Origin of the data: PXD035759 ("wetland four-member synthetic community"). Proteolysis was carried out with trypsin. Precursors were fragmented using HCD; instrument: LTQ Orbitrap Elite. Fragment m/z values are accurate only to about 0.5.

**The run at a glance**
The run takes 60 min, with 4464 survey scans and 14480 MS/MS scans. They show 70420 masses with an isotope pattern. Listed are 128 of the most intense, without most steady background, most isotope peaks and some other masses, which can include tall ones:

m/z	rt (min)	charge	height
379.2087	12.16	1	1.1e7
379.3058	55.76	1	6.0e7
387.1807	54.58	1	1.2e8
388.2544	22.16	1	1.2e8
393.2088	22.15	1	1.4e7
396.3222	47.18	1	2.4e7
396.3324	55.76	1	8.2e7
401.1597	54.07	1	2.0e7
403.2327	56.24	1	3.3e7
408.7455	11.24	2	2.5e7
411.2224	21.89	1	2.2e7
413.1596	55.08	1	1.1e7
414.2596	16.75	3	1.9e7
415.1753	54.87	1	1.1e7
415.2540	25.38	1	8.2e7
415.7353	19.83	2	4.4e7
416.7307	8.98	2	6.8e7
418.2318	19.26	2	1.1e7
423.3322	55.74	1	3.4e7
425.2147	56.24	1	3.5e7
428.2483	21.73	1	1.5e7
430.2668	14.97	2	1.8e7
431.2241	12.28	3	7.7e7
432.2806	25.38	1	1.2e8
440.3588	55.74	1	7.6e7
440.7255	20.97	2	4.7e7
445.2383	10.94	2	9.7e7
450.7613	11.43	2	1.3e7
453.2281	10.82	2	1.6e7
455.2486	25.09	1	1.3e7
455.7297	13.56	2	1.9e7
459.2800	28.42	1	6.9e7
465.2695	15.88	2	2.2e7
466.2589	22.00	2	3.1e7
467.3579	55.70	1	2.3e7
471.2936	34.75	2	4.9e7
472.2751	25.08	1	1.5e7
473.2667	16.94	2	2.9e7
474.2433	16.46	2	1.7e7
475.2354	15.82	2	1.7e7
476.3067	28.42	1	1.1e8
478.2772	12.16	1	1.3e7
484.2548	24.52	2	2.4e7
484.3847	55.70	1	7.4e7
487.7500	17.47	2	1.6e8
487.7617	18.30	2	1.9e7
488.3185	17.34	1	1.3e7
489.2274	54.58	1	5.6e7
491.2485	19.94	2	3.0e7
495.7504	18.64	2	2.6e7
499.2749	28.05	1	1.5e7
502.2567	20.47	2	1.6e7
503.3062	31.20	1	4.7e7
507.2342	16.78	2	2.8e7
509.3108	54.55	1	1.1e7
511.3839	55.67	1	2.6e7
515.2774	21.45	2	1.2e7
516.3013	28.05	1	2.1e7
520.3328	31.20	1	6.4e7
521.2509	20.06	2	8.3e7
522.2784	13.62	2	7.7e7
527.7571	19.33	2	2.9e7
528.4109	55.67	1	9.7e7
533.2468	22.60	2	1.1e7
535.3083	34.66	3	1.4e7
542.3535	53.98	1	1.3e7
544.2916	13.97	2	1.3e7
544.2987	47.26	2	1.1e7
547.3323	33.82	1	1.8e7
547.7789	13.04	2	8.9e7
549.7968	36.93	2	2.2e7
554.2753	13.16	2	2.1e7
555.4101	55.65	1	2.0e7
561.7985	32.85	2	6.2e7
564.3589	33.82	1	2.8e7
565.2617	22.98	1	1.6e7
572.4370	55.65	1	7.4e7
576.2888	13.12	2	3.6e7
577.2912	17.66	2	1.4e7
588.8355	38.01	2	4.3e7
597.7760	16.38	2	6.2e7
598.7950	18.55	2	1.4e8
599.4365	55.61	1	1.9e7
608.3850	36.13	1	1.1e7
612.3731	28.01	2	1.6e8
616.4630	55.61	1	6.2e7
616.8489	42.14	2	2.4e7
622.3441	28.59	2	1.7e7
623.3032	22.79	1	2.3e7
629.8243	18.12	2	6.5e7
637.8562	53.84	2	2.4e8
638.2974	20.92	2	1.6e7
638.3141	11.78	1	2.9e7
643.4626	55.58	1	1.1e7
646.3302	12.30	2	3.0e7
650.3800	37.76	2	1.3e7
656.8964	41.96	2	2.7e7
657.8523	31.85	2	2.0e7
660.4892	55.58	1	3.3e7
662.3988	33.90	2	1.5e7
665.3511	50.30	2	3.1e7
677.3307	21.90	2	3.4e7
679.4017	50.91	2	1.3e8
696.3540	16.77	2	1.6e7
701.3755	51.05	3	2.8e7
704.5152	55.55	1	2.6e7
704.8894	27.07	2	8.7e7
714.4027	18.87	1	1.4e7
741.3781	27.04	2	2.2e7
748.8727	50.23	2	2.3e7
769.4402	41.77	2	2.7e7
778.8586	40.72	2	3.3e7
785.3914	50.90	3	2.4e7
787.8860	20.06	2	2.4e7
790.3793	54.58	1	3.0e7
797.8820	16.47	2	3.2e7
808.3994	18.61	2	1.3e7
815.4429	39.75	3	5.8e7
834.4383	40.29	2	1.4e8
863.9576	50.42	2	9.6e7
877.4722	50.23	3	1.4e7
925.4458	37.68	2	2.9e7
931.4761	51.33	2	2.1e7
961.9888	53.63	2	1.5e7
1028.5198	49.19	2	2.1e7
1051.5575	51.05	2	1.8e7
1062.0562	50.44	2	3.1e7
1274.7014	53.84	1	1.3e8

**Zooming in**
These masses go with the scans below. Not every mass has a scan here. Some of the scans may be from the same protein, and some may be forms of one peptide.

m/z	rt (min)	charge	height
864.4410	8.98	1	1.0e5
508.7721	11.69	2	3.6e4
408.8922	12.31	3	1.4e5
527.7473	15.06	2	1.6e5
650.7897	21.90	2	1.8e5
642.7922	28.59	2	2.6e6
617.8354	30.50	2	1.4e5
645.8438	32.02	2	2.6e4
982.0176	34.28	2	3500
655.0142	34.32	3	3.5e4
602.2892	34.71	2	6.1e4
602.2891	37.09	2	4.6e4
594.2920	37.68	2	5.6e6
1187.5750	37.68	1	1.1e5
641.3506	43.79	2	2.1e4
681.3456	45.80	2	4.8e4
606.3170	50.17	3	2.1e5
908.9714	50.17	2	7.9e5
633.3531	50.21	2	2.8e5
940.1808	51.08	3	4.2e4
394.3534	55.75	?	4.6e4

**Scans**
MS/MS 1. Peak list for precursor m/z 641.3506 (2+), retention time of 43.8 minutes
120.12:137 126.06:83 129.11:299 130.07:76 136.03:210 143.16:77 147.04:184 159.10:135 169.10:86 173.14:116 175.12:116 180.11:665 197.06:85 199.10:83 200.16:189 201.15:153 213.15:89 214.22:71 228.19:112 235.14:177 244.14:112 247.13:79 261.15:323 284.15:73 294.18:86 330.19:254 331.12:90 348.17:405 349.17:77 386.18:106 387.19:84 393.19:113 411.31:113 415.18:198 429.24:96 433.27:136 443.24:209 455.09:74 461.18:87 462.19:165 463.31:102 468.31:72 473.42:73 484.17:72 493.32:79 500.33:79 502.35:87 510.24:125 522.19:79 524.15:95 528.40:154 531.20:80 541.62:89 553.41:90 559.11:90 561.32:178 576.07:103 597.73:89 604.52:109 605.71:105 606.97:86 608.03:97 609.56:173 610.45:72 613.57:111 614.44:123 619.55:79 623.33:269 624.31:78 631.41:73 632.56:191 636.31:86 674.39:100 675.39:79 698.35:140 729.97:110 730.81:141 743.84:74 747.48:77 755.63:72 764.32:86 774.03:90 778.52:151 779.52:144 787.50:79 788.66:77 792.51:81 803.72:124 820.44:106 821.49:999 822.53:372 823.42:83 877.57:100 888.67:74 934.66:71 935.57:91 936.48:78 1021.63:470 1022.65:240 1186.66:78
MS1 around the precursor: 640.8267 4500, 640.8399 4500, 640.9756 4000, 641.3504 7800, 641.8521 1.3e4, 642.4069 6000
Peak assignments:
147.04: y1
294.18: y2
393.19: y3
623.33: y5
821.49: y7
411.31: y7(2+)
934.66: y8
1021.63: y9
261.15: b2
348.17: b3
461.18: b4
129.11: y1-H2O
330.19: b3-H2O
443.24: b4-H2O
433.27: a4
631.41: a6
632.56: precursor-H2O(2+)
120.12: Imm-F
624.31: y5 iso1
822.53: y7 iso1
1022.65: y9 iso1
Call: IM(+15.99)SIPTVMVFK
Certainty: 99%
Protein: Thioredoxin (Ccel_2211, B8I4P9)

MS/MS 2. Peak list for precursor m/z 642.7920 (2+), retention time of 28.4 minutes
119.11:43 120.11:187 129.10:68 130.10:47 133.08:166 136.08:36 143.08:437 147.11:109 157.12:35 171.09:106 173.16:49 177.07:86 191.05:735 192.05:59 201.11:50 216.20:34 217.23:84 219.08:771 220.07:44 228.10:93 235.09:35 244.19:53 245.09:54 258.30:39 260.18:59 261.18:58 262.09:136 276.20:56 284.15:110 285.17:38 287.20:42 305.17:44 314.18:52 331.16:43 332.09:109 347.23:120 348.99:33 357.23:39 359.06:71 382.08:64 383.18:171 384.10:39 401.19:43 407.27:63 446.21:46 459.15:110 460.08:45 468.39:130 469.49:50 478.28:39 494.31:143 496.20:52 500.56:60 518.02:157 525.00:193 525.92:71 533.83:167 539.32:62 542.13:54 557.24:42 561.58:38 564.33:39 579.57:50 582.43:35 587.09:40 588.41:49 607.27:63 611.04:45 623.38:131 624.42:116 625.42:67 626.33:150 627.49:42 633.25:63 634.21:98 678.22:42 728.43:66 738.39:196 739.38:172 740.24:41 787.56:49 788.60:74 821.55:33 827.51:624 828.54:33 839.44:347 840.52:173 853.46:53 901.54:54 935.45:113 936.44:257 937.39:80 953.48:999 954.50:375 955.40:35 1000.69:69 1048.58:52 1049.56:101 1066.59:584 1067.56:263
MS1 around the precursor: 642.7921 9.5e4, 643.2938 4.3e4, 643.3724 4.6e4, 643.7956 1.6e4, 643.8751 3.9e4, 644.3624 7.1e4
Peak assignments:
147.11: y1
276.20: y2
347.23: y3
494.31: y4
623.38: y5
738.39: y6
839.44: y7
953.48: y8
1066.59: y9
533.83: y9(2+)
219.08: b2
332.09: b3
446.21: b4
935.45: y8-H2O
936.44: y8-NH3
468.39: y8-H2O(2+)
1048.58: y9-H2O
1049.56: y9-NH3
201.11: b2-H2O
314.18: b3-H2O
191.05: a2
120.11: Imm-F
840.52: y7 iso1
937.39: y8-NH3 iso1
954.50: y8 iso1
1067.56: y9 iso1
Call: SMINTDEFAEK
Certainty: 99%
Protein: Septum formation initiator (Ccel_3081, B8I047)

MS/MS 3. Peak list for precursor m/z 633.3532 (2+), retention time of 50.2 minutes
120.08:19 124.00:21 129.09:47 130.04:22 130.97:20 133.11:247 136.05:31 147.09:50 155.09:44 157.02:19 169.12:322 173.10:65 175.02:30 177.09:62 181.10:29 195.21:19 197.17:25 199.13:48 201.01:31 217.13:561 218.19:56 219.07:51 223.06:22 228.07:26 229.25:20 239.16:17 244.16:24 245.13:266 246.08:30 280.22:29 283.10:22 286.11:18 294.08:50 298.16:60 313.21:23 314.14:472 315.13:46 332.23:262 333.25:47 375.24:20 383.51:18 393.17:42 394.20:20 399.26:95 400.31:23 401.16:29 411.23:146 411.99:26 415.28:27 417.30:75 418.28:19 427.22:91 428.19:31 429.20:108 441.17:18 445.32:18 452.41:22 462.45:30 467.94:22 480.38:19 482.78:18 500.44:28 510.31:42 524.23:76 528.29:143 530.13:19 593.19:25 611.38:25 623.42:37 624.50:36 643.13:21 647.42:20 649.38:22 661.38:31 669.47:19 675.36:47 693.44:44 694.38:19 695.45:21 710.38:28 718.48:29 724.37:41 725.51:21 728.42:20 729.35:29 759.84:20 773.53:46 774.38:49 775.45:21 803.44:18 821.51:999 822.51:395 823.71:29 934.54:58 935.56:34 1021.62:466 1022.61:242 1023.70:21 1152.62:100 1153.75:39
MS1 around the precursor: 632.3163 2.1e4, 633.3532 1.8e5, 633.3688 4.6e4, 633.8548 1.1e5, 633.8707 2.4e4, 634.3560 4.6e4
Against scan 1, the neutral mass is about 15.99 Da lighter. Shared peaks include that scan's y1, y3, y5, y7, y7(2+), y8 and y9. Shifted by that mass: scan 1's b2 to 245.13, b3 to 332.23.
Peak assignments:
147.09: y1
393.17: y3
623.42: y5
821.51: y7
411.23: y7(2+)
934.54: y8
1021.62: y9
1152.62: y10
245.13: b2
332.23: b3
129.09: y1-H2O
803.44: y7-H2O
314.14: b3-H2O
427.22: b4-H2O
217.13: a2
417.30: a4
120.08: Imm-F
428.19: b4-H2O iso1
822.51: y7 iso1
935.56: y8 iso1
1022.61: y9 iso1
1153.75: y10 iso1
Call: IMSIPTVMVFK
Certainty: 99%
Protein: Thioredoxin (Ccel_2211, B8I4P9)

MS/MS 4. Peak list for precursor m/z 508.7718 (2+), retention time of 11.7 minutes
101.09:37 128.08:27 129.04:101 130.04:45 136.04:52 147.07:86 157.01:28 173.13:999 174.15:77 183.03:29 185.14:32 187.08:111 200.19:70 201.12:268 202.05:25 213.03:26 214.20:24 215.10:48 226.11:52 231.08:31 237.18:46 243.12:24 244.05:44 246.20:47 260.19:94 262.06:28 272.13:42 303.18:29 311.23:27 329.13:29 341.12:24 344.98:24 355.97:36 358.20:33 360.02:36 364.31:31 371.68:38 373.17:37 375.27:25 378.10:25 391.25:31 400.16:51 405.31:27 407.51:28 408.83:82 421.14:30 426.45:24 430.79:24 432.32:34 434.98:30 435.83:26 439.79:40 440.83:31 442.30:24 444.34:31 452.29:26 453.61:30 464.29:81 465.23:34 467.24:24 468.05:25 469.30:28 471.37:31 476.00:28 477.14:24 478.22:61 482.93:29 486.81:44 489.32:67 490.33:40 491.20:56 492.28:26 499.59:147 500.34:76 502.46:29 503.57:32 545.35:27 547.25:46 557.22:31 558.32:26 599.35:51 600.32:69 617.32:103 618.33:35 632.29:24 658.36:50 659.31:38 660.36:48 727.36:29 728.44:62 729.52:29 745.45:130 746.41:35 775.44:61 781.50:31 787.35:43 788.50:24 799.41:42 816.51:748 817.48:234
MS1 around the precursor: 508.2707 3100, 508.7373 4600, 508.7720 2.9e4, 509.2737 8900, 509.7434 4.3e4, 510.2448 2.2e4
Peak assignments:
147.07: y1
260.19: y2
375.27: y3
489.32: y4
617.32: y5
745.45: y6
816.51: y7
408.83: y7(2+)
201.12: b2
272.13: b3
129.04: y1-H2O
243.12: y2-NH3
358.20: y3-NH3
599.35: y5-H2O
600.32: y5-NH3
727.36: y6-H2O
799.41: y7-NH3
173.13: a2
499.59: precursor-H2O(2+)
618.33: y5 iso1
746.41: y6 iso1
817.48: y7 iso1
Call: SIAQQNDLK
Certainty: 99%
Protein: 4Fe-4S ferredoxin iron-sulfur binding domain protein (Ccel_1102, B8HZW1)

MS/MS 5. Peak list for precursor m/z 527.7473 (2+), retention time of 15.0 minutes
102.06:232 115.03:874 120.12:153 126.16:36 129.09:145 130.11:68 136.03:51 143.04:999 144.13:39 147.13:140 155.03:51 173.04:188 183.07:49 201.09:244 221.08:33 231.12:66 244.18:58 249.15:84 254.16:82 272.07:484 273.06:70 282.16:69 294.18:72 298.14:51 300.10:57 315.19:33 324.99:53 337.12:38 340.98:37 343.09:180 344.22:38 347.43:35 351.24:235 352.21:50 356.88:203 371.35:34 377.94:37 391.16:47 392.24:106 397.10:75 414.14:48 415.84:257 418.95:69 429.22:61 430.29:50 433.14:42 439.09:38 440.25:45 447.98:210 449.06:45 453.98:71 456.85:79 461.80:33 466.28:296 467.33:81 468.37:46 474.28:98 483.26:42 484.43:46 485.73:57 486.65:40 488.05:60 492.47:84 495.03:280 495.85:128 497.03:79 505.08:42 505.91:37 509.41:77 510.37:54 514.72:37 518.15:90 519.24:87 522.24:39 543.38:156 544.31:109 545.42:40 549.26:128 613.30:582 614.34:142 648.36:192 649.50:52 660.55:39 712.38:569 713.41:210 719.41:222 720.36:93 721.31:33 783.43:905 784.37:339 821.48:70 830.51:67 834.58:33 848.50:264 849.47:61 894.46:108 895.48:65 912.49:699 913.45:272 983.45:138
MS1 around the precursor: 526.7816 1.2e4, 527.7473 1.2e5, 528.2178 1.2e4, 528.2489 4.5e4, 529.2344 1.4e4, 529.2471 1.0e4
Peak assignments:
147.13: y1
294.18: y2
351.24: y3
466.28: y4
613.30: y5
712.38: y6
356.88: y6(2+)
783.43: y7
392.24: y7(2+)
912.49: y8
983.45: y9
492.47: y9(2+)
143.04: b2
272.07: b3
343.09: b4
129.09: y1-H2O
894.46: y8-H2O
254.16: b3-H2O
115.03: a2
244.18: a3
315.19: a4
120.12: Imm-F
352.21: y3 iso1
467.33: y4 iso1
614.34: y5 iso1
713.41: y6 iso1
784.37: y7 iso1
913.45: y8 iso1
Call: AAEAVM(+15.99)DGFK
Certainty: 99%
Protein: Adenosylhomocysteinase (ahcY, B8I477)

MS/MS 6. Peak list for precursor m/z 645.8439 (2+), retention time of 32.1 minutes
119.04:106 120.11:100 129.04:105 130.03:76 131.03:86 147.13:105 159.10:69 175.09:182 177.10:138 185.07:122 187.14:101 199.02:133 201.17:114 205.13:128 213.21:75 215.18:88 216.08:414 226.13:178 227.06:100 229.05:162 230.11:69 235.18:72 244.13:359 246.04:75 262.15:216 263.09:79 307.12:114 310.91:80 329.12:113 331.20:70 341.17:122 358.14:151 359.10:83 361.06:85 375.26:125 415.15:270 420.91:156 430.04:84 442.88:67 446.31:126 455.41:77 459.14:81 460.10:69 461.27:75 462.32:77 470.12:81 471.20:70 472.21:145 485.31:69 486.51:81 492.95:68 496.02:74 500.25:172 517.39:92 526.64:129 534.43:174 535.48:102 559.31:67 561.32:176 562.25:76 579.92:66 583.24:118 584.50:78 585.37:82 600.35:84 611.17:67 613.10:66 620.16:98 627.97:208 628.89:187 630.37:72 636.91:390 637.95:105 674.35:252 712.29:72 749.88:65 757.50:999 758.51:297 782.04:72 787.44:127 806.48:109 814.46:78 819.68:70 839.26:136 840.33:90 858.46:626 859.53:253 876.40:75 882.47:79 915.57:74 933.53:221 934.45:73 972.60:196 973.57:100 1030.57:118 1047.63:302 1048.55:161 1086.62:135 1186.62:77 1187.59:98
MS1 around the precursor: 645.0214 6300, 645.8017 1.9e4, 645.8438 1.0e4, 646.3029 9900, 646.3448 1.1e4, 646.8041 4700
Peak assignments:
175.09: y1
246.04: y2
472.21: y4
559.31: y5
757.50: y7
858.46: y8
972.60: y9
1086.62: y10
205.13: b2
341.17: y3-H2O
187.14: b2-H2O
415.15: b4-H2O
915.57: b9-NH3
177.10: a2
636.91: precursor-H2O(2+)
120.11: Imm-F
758.51: y7 iso1
859.53: y8 iso1
973.57: y9 iso1
Call: GFNNTPTSLLAR
Certainty: 99%
Protein: Transcriptional regulator, TetR family (DVU_2582, Q728M1, Nitratidesulfovibrio vulgaris)

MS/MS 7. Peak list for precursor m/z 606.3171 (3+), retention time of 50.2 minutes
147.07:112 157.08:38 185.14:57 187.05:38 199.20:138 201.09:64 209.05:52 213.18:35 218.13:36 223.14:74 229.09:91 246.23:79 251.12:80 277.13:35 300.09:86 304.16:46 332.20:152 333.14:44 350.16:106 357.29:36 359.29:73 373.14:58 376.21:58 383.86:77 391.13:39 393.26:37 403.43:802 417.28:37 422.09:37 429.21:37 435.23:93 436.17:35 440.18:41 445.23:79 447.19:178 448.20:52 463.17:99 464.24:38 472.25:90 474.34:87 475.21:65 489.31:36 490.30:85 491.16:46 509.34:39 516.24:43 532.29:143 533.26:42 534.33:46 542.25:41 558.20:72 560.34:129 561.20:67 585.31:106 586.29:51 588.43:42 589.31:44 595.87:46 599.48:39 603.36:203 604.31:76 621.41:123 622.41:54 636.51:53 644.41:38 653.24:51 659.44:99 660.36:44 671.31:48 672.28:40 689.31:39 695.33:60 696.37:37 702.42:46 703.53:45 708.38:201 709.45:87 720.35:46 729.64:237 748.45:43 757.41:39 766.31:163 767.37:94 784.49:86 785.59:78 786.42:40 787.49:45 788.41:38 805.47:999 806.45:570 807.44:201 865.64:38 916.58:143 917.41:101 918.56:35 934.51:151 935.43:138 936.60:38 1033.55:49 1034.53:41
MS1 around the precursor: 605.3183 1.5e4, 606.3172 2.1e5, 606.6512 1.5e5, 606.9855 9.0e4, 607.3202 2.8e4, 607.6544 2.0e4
Peak assignments:
147.07: y1
246.23: y2
359.29: y3
474.34: y4
621.41: y5
708.38: y6
805.47: y7
403.43: y7(2+)
934.51: y8
1033.55: y9
251.12: b2
350.16: b3
463.17: b4
229.09: y2-NH3
603.36: y5-H2O
332.20: b3-H2O
445.23: b4-H2O
695.33: b6-H2O
766.31: b7-H2O
223.14: a2
435.23: a4
464.24: b4 iso1
622.41: y5 iso1
709.45: y6 iso1
767.37: b7-H2O iso1
806.45: y7 iso1
1034.53: y9 iso1
Call: YSVIYSAVEPSFDIVK
Certainty: 99%
Protein: Uncharacterized protein (Ccel_1475, B8I203)

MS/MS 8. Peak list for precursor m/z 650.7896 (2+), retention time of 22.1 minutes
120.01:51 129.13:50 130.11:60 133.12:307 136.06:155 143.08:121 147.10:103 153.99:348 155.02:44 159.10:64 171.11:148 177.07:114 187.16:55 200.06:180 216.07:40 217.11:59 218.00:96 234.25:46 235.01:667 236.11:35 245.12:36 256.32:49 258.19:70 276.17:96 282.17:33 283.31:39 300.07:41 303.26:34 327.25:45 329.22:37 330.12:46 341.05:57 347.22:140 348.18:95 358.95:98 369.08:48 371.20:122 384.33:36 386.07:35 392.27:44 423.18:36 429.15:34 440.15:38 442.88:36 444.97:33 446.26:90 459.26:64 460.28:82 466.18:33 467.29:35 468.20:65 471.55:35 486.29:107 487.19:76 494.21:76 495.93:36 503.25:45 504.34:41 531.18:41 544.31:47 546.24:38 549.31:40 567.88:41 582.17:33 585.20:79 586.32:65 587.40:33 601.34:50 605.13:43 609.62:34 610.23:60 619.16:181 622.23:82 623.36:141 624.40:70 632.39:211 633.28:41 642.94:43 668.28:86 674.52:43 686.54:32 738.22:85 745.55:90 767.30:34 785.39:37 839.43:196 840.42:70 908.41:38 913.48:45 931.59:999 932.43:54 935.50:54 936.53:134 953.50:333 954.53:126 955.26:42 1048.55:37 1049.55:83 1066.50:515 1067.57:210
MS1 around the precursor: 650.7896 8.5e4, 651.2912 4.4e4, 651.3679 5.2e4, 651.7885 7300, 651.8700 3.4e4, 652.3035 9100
Against scan 2, the neutral mass is about 16.00 Da heavier. Recurring here: scan 2's y2, y3, y4, y5, y6, y7, y8 and y9. Moved by the same mass: that scan's b2 to 235.01, b3 to 348.18.
Peak assignments:
147.10: y1
276.17: y2
347.22: y3
494.21: y4
623.36: y5
738.22: y6
839.43: y7
953.50: y8
1066.50: y9
235.01: b2
348.18: b3
129.13: y1-H2O
130.11: y1-NH3
258.19: y2-H2O
329.22: y3-H2O
935.50: y8-H2O
1048.55: y9-H2O
1049.55: y9-NH3
217.11: b2-H2O
546.24: b5-NH3
120.01: Imm-F
624.40: y5 iso1
840.42: y7 iso1
954.53: y8 iso1
1067.57: y9 iso1
Call: SM(+15.99)INTDEFAEK
Certainty: 99%
Protein: Septum formation initiator (Ccel_3081, B8I047)

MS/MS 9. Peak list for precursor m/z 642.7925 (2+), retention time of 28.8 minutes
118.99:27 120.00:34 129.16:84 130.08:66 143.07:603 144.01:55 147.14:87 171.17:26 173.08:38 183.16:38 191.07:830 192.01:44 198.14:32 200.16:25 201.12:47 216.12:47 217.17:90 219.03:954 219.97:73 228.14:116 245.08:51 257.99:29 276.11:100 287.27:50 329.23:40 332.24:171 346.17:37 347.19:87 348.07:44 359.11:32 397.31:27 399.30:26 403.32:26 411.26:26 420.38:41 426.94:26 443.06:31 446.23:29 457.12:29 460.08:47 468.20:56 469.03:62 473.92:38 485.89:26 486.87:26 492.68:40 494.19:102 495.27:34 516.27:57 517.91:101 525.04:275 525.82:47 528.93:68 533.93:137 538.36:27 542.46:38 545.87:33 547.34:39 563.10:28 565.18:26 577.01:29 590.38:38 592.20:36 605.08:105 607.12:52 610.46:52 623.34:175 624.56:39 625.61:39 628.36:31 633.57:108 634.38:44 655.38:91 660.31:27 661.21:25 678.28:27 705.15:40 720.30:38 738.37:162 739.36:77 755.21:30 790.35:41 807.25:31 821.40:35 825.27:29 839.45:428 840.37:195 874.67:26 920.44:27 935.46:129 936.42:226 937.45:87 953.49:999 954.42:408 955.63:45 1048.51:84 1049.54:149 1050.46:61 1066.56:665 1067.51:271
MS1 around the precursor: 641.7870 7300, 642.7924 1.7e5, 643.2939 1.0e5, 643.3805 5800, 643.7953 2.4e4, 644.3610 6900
The same precursor as scan 2 and at about the same time. Recurring here: that scan's y3, y4, y5, y6, y7, y8, y9 and y9(2+).
Peak assignments:
147.14: y1
276.11: y2
347.19: y3
494.19: y4
623.34: y5
738.37: y6
839.45: y7
953.49: y8
1066.56: y9
533.93: y9(2+)
219.03: b2
332.24: b3
446.23: b4
547.34: b5
129.16: y1-H2O
329.23: y3-H2O
821.40: y7-H2O
935.46: y8-H2O
936.42: y8-NH3
1048.51: y9-H2O
1049.54: y9-NH3
201.12: b2-H2O
920.44: b8-H2O
191.07: a2
633.57: precursor-H2O(2+)
495.27: y4 iso1
739.36: y6 iso1
840.37: y7 iso1
937.45: y8-NH3 iso1
954.42: y8 iso1
1050.46: y9-NH3 iso1
1067.51: y9 iso1
Call: SMINTDEFAEK
Certainty: 99%
Protein: Septum formation initiator (Ccel_3081, B8I047)

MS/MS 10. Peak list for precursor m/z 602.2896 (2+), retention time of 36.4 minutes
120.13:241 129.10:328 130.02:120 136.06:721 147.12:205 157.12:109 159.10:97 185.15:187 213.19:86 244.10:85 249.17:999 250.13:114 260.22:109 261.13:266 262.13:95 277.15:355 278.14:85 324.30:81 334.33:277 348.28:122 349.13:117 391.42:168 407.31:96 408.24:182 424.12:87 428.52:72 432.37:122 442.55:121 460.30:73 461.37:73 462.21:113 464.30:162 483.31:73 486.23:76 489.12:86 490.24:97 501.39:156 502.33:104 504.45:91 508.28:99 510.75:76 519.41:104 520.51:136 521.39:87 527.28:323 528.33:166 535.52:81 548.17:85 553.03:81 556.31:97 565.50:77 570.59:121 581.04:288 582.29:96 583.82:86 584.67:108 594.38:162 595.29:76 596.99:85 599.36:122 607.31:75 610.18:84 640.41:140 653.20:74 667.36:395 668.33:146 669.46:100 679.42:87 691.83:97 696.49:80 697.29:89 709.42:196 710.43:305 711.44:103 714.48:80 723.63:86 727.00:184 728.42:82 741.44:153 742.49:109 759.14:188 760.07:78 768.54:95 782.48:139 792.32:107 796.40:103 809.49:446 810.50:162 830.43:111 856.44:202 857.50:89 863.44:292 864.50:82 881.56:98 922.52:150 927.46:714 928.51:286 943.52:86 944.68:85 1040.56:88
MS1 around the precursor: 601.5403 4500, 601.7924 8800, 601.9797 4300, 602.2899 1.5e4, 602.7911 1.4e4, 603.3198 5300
Peak assignments:
147.12: y1
261.13: y2
408.24: y3
594.38: y5
709.42: y6
856.44: y7
927.46: y8
1040.56: y9
277.15: b2
348.28: b3
610.18: b5
697.29: b6
796.40: b7
943.52: b8
129.10: y1-H2O
244.10: y2-NH3
490.24: y4-NH3
249.17: a2
120.13: Imm-F
595.29: y5 iso1
857.50: y7 iso1
928.51: y8 iso1
Call: YLAM(+15.99)DSVFNK
Certainty: 99%
Protein: Uncharacterized protein (Ccel_1475, B8I203)

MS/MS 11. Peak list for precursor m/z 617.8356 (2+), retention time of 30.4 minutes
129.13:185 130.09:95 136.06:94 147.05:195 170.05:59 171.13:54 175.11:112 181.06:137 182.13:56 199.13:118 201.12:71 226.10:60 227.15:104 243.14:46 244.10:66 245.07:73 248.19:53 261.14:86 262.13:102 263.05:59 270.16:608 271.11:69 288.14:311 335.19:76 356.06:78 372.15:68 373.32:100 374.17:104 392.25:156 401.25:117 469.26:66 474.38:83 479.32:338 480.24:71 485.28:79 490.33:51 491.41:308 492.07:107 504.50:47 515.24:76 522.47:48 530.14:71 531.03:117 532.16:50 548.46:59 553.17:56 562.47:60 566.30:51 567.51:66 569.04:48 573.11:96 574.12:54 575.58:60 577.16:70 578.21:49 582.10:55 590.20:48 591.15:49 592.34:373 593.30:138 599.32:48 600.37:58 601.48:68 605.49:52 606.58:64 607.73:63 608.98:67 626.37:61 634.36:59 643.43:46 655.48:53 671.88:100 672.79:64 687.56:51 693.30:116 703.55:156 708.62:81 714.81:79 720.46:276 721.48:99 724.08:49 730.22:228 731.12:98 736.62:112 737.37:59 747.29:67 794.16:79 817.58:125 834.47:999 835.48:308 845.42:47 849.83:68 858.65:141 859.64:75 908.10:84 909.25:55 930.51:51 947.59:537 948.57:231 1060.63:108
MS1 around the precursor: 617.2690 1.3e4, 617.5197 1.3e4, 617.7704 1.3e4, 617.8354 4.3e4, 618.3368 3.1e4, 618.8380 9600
Peak assignments:
248.19: y2
335.19: y3
392.25: y4
479.32: y5
592.34: y6
720.46: y7
834.47: y8
947.59: y9
474.38: y9(2+)
1060.63: y10
531.03: y10(2+)
175.11: b2
288.14: b3
401.25: b4
515.24: b5
643.43: b6
129.13: y1-H2O
374.17: y4-H2O
930.51: y9-NH3
270.16: b3-H2O
626.37: b6-NH3
373.32: a4
147.05: y1 or a2
480.24: y5 iso1
593.30: y6 iso1
721.48: y7 iso1
835.48: y8 iso1
948.57: y9 iso1
Call: SSLLNQLSGSTK
Certainty: 99%
Protein: tRNA modification GTPase MnmE (mnmE, B8I2B0)

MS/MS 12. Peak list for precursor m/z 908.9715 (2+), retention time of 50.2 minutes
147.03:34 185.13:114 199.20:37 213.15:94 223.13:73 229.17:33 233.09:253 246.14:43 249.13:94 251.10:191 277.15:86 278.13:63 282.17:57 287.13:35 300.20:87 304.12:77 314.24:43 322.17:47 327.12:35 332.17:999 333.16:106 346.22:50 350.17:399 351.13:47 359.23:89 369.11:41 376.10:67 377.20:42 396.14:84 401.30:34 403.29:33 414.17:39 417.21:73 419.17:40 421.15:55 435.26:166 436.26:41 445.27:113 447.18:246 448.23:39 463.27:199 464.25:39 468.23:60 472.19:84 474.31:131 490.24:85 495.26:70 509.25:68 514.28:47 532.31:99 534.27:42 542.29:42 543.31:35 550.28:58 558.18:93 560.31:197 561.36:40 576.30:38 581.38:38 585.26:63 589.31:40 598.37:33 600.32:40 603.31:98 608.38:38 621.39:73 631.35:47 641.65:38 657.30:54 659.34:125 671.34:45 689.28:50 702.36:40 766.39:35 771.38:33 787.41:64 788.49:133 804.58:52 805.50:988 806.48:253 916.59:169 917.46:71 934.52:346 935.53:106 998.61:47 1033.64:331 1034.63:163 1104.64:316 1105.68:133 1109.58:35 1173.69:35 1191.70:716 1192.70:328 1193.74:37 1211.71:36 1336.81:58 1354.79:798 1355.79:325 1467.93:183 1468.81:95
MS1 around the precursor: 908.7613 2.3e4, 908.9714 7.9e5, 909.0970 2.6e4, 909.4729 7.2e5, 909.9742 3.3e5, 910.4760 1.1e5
Same neutral mass as scan 7, in a different charge state and at about the same time. Recurring here: scan 7's y1, y2, y3, y4, y5, y7, y8 and y9.
Peak assignments:
147.03: y1
246.14: y2
359.23: y3
474.31: y4
621.39: y5
805.50: y7
934.52: y8
1033.64: y9
1104.64: y10
1191.70: y11
1354.79: y12
1467.93: y13
251.10: b2
350.17: b3
463.27: b4
1109.58: b10
229.17: y2-NH3
603.31: y5-H2O
787.41: y7-H2O
788.49: y7-NH3
916.59: y8-H2O
1173.69: y11-H2O
1336.81: y12-H2O
233.09: b2-H2O
332.17: b3-H2O
445.27: b4-H2O
608.38: b5-H2O
766.39: b7-H2O
223.13: a2
322.17: a3
435.26: a4
598.37: a5
351.13: b3 iso1
464.25: b4 iso1
806.48: y7 iso1
935.53: y8 iso1
1034.63: y9 iso1
1105.68: y10 iso1
1192.70: y11 iso1
1355.79: y12 iso1
1468.81: y13 iso1
Call: YSVIYSAVEPSFDIVK
Certainty: 99%
Protein: Uncharacterized protein (Ccel_1475, B8I203)

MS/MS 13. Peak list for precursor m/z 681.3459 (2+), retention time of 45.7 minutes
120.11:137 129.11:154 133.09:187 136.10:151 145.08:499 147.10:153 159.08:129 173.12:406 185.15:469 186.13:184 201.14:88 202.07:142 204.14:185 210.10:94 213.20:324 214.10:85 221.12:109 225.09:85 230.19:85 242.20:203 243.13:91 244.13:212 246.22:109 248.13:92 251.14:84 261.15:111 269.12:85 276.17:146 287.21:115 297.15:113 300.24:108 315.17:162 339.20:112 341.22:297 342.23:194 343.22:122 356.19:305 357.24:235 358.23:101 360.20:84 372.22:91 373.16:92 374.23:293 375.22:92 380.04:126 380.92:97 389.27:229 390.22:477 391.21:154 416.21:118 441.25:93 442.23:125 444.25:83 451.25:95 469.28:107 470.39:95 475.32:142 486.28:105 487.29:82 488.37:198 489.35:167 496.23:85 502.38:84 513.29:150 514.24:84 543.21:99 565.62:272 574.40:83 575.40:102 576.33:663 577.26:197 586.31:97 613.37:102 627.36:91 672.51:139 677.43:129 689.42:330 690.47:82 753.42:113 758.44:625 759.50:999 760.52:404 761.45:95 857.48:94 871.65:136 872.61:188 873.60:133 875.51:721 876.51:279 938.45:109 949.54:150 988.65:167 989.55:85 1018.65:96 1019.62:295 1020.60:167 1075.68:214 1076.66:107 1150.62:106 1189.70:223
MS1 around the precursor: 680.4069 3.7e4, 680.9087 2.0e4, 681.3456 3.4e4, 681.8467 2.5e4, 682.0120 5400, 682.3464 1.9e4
Peak assignments:
147.10: y1
204.14: y2
390.22: y4
576.33: y5
689.42: y6
875.51: y7
988.65: y8
1075.68: y9
1189.70: y10
173.12: b2
287.21: b3
374.23: b4
487.29: b5
129.11: y1-H2O
372.22: y4-H2O
857.48: y7-H2O
269.12: b3-H2O
356.19: b4-H2O
469.28: b5-H2O
145.08: a2
672.51: precursor-H2O(2+)
159.08: Imm-W
375.22: b4 iso1
391.21: y4 iso1
577.26: y5 iso1
690.47: y6 iso1
876.51: y7 iso1
989.55: y8 iso1
1076.66: y9 iso1
Call: TANSIWLWGEGK
Certainty: 99%
Protein: Proposed homoserine kinase (Ccel_2140, B8I451)

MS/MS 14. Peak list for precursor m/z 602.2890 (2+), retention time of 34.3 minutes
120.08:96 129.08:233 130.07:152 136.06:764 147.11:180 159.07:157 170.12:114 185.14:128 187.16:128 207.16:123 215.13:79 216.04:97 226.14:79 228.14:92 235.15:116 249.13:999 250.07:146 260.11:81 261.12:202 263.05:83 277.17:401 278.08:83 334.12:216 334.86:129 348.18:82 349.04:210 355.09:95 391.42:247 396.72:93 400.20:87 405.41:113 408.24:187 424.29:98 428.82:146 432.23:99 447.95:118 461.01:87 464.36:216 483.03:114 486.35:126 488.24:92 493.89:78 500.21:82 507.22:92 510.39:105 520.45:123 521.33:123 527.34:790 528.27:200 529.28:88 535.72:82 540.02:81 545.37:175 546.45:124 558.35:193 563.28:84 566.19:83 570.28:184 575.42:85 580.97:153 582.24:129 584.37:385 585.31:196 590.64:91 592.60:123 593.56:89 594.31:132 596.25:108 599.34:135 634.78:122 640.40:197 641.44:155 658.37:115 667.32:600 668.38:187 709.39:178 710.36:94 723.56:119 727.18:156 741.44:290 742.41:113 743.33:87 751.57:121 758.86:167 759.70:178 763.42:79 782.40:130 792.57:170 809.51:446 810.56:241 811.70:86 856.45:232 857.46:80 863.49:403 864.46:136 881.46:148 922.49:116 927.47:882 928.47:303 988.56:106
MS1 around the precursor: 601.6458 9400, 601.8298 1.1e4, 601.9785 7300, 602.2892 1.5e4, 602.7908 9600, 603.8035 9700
Same precursor as scan 10, but 2 min earlier. Recurring here: scan 10's b3, y1, y2, y3, y5, y6, y7 and y8.
Peak assignments:
147.11: y1
261.12: y2
408.24: y3
507.22: y4
594.31: y5
709.39: y6
856.45: y7
428.82: y7(2+)
927.47: y8
464.36: y8(2+)
277.17: b2
348.18: b3
129.08: y1-H2O
249.13: a2
120.08: Imm-F
710.36: y6 iso1
857.46: y7 iso1
928.47: y8 iso1
Call: YLAM(+15.99)DSVFNK
Certainty: 99%
Protein: Uncharacterized protein (Ccel_1475, B8I203)

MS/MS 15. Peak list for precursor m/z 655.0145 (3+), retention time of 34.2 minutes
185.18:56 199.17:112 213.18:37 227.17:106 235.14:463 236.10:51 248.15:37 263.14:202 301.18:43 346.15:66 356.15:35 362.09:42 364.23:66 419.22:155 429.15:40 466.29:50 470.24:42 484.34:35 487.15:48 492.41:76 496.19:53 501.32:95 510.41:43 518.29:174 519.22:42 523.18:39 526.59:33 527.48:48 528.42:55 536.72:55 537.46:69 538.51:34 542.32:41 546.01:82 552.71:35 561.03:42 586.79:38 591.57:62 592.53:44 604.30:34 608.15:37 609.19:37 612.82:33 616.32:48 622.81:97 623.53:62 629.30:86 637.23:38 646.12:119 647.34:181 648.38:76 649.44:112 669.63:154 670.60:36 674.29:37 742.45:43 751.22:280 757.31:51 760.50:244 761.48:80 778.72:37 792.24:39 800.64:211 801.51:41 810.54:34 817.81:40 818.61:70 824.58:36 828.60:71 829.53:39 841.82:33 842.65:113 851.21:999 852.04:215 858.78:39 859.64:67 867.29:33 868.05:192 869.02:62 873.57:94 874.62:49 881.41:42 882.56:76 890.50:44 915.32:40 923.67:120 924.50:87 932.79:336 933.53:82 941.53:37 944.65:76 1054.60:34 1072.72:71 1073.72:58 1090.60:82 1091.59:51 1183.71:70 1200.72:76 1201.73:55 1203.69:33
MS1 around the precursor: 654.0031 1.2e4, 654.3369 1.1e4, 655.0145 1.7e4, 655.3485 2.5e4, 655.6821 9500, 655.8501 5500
Peak assignments:
248.15: y2
419.22: y4
518.29: y5
647.34: y6
760.50: y7
873.57: y8
1200.72: y11
669.63: y12(2+)
751.22: y13(2+)
800.64: y14(2+)
851.21: y15(2+)
932.79: y16(2+)
263.14: b2
364.23: b3
1090.60: b9
546.01: b9(2+)
1203.69: b10
629.30: y6-H2O
923.67: y16-H2O(2+)
346.15: b3-H2O
235.14: a2
519.22: y5 iso1
648.38: y6 iso1
761.48: y7 iso1
874.62: y8 iso1
1091.59: b9 iso1
1201.73: y11 iso1
Call: VYTVYHQQALLEVGNTK
Certainty: 99%
Protein: Septum formation initiator (Ccel_3081, B8I047)

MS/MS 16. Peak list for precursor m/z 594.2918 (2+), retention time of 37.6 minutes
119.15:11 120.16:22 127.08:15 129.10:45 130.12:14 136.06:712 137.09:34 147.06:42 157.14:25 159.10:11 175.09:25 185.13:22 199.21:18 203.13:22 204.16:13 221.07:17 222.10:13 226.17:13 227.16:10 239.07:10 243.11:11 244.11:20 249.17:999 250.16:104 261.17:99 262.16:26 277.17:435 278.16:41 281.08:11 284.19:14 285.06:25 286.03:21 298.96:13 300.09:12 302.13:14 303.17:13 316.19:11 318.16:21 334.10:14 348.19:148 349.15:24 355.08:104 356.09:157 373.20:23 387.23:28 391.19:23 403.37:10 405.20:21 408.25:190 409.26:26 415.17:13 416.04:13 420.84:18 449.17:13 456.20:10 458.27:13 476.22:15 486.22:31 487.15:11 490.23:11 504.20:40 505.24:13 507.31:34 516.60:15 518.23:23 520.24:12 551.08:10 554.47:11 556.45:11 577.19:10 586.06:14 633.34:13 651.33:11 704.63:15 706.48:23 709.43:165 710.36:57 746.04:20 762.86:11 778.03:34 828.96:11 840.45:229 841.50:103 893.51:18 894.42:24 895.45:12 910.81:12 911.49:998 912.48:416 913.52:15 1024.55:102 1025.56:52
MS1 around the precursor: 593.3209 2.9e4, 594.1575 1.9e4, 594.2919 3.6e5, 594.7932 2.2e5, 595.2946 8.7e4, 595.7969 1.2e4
Compared with scan 14, this peptide measures about 15.99 Da lighter. The peaks in common include scan 14's b2, b3, y1, y2, y3, y4 and y6. Shifted by that mass: scan 14's y7 to 840.45, y8 to 911.49.
Peak assignments:
147.06: y1
261.17: y2
408.25: y3
507.31: y4
709.43: y6
355.08: y6(2+)
840.45: y7
911.49: y8
1024.55: y9
277.17: b2
348.19: b3
129.10: y1-H2O
391.19: y3-NH3
894.42: y8-NH3
249.17: a2
120.16: Imm-F
409.26: y3 iso1
710.36: y6 iso1
841.50: y7 iso1
895.45: y8-NH3 iso1
912.48: y8 iso1
1025.56: y9 iso1
Call: YLAMDSVFNK
Certainty: 99%
Protein: Uncharacterized protein (Ccel_1475, B8I203)

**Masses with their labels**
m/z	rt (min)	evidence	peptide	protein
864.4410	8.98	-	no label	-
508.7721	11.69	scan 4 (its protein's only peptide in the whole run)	SIAQQNDLK	4Fe-4S ferredoxin iron-sulfur binding domain protein (B8HZW1) (rests on one peptide)
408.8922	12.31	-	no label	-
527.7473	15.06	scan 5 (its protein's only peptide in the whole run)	AAEAVM(+15.99)DGFK	ahcY (rests on one peptide)
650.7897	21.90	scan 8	SM(+15.99)INTDEFAEK	Septum formation initiator (B8I047)
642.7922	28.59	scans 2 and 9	SMINTDEFAEK	Septum formation initiator (B8I047)
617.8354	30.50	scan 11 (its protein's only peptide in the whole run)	SSLLNQLSGSTK	mnmE (rests on one peptide)
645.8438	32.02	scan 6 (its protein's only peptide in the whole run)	GFNNTPTSLLAR	Transcriptional regulator, TetR family (Q728M1) (rests on one peptide)
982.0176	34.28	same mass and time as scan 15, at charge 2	VYTVYHQQALLEVGNTK	Septum formation initiator (B8I047)
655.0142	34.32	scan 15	VYTVYHQQALLEVGNTK	Septum formation initiator (B8I047)
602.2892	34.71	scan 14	YLAM(+15.99)DSVFNK	Uncharacterized protein (B8I203)
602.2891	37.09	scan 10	YLAM(+15.99)DSVFNK	Uncharacterized protein (B8I203)
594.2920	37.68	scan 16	YLAMDSVFNK	Uncharacterized protein (B8I203)
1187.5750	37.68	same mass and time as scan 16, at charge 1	YLAMDSVFNK	Uncharacterized protein (B8I203)
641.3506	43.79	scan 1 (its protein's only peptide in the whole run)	IM(+15.99)SIPTVMVFK	Thioredoxin (B8I4P9) (rests on one peptide)
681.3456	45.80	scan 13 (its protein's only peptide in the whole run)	TANSIWLWGEGK	Proposed homoserine kinase (B8I451) (rests on one peptide)
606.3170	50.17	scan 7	YSVIYSAVEPSFDIVK	Uncharacterized protein (B8I203)
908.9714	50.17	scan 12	YSVIYSAVEPSFDIVK	Uncharacterized protein (B8I203)
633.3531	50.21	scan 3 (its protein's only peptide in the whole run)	IMSIPTVMVFK	Thioredoxin (B8I4P9) (rests on one peptide)
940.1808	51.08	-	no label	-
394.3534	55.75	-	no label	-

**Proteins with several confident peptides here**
- Scans 2, 8, 9 and 15: 2 peptides of Septum formation initiator (Ccel_3081, B8I047). These scans cover residues 22-38 and 61-71 of its 92 residues.
- Scans 7, 10, 12, 14 and 16: 2 peptides of Uncharacterized protein (Ccel_1475, B8I203). These scans cover residues 230-245 and 263-272 of its 327 residues.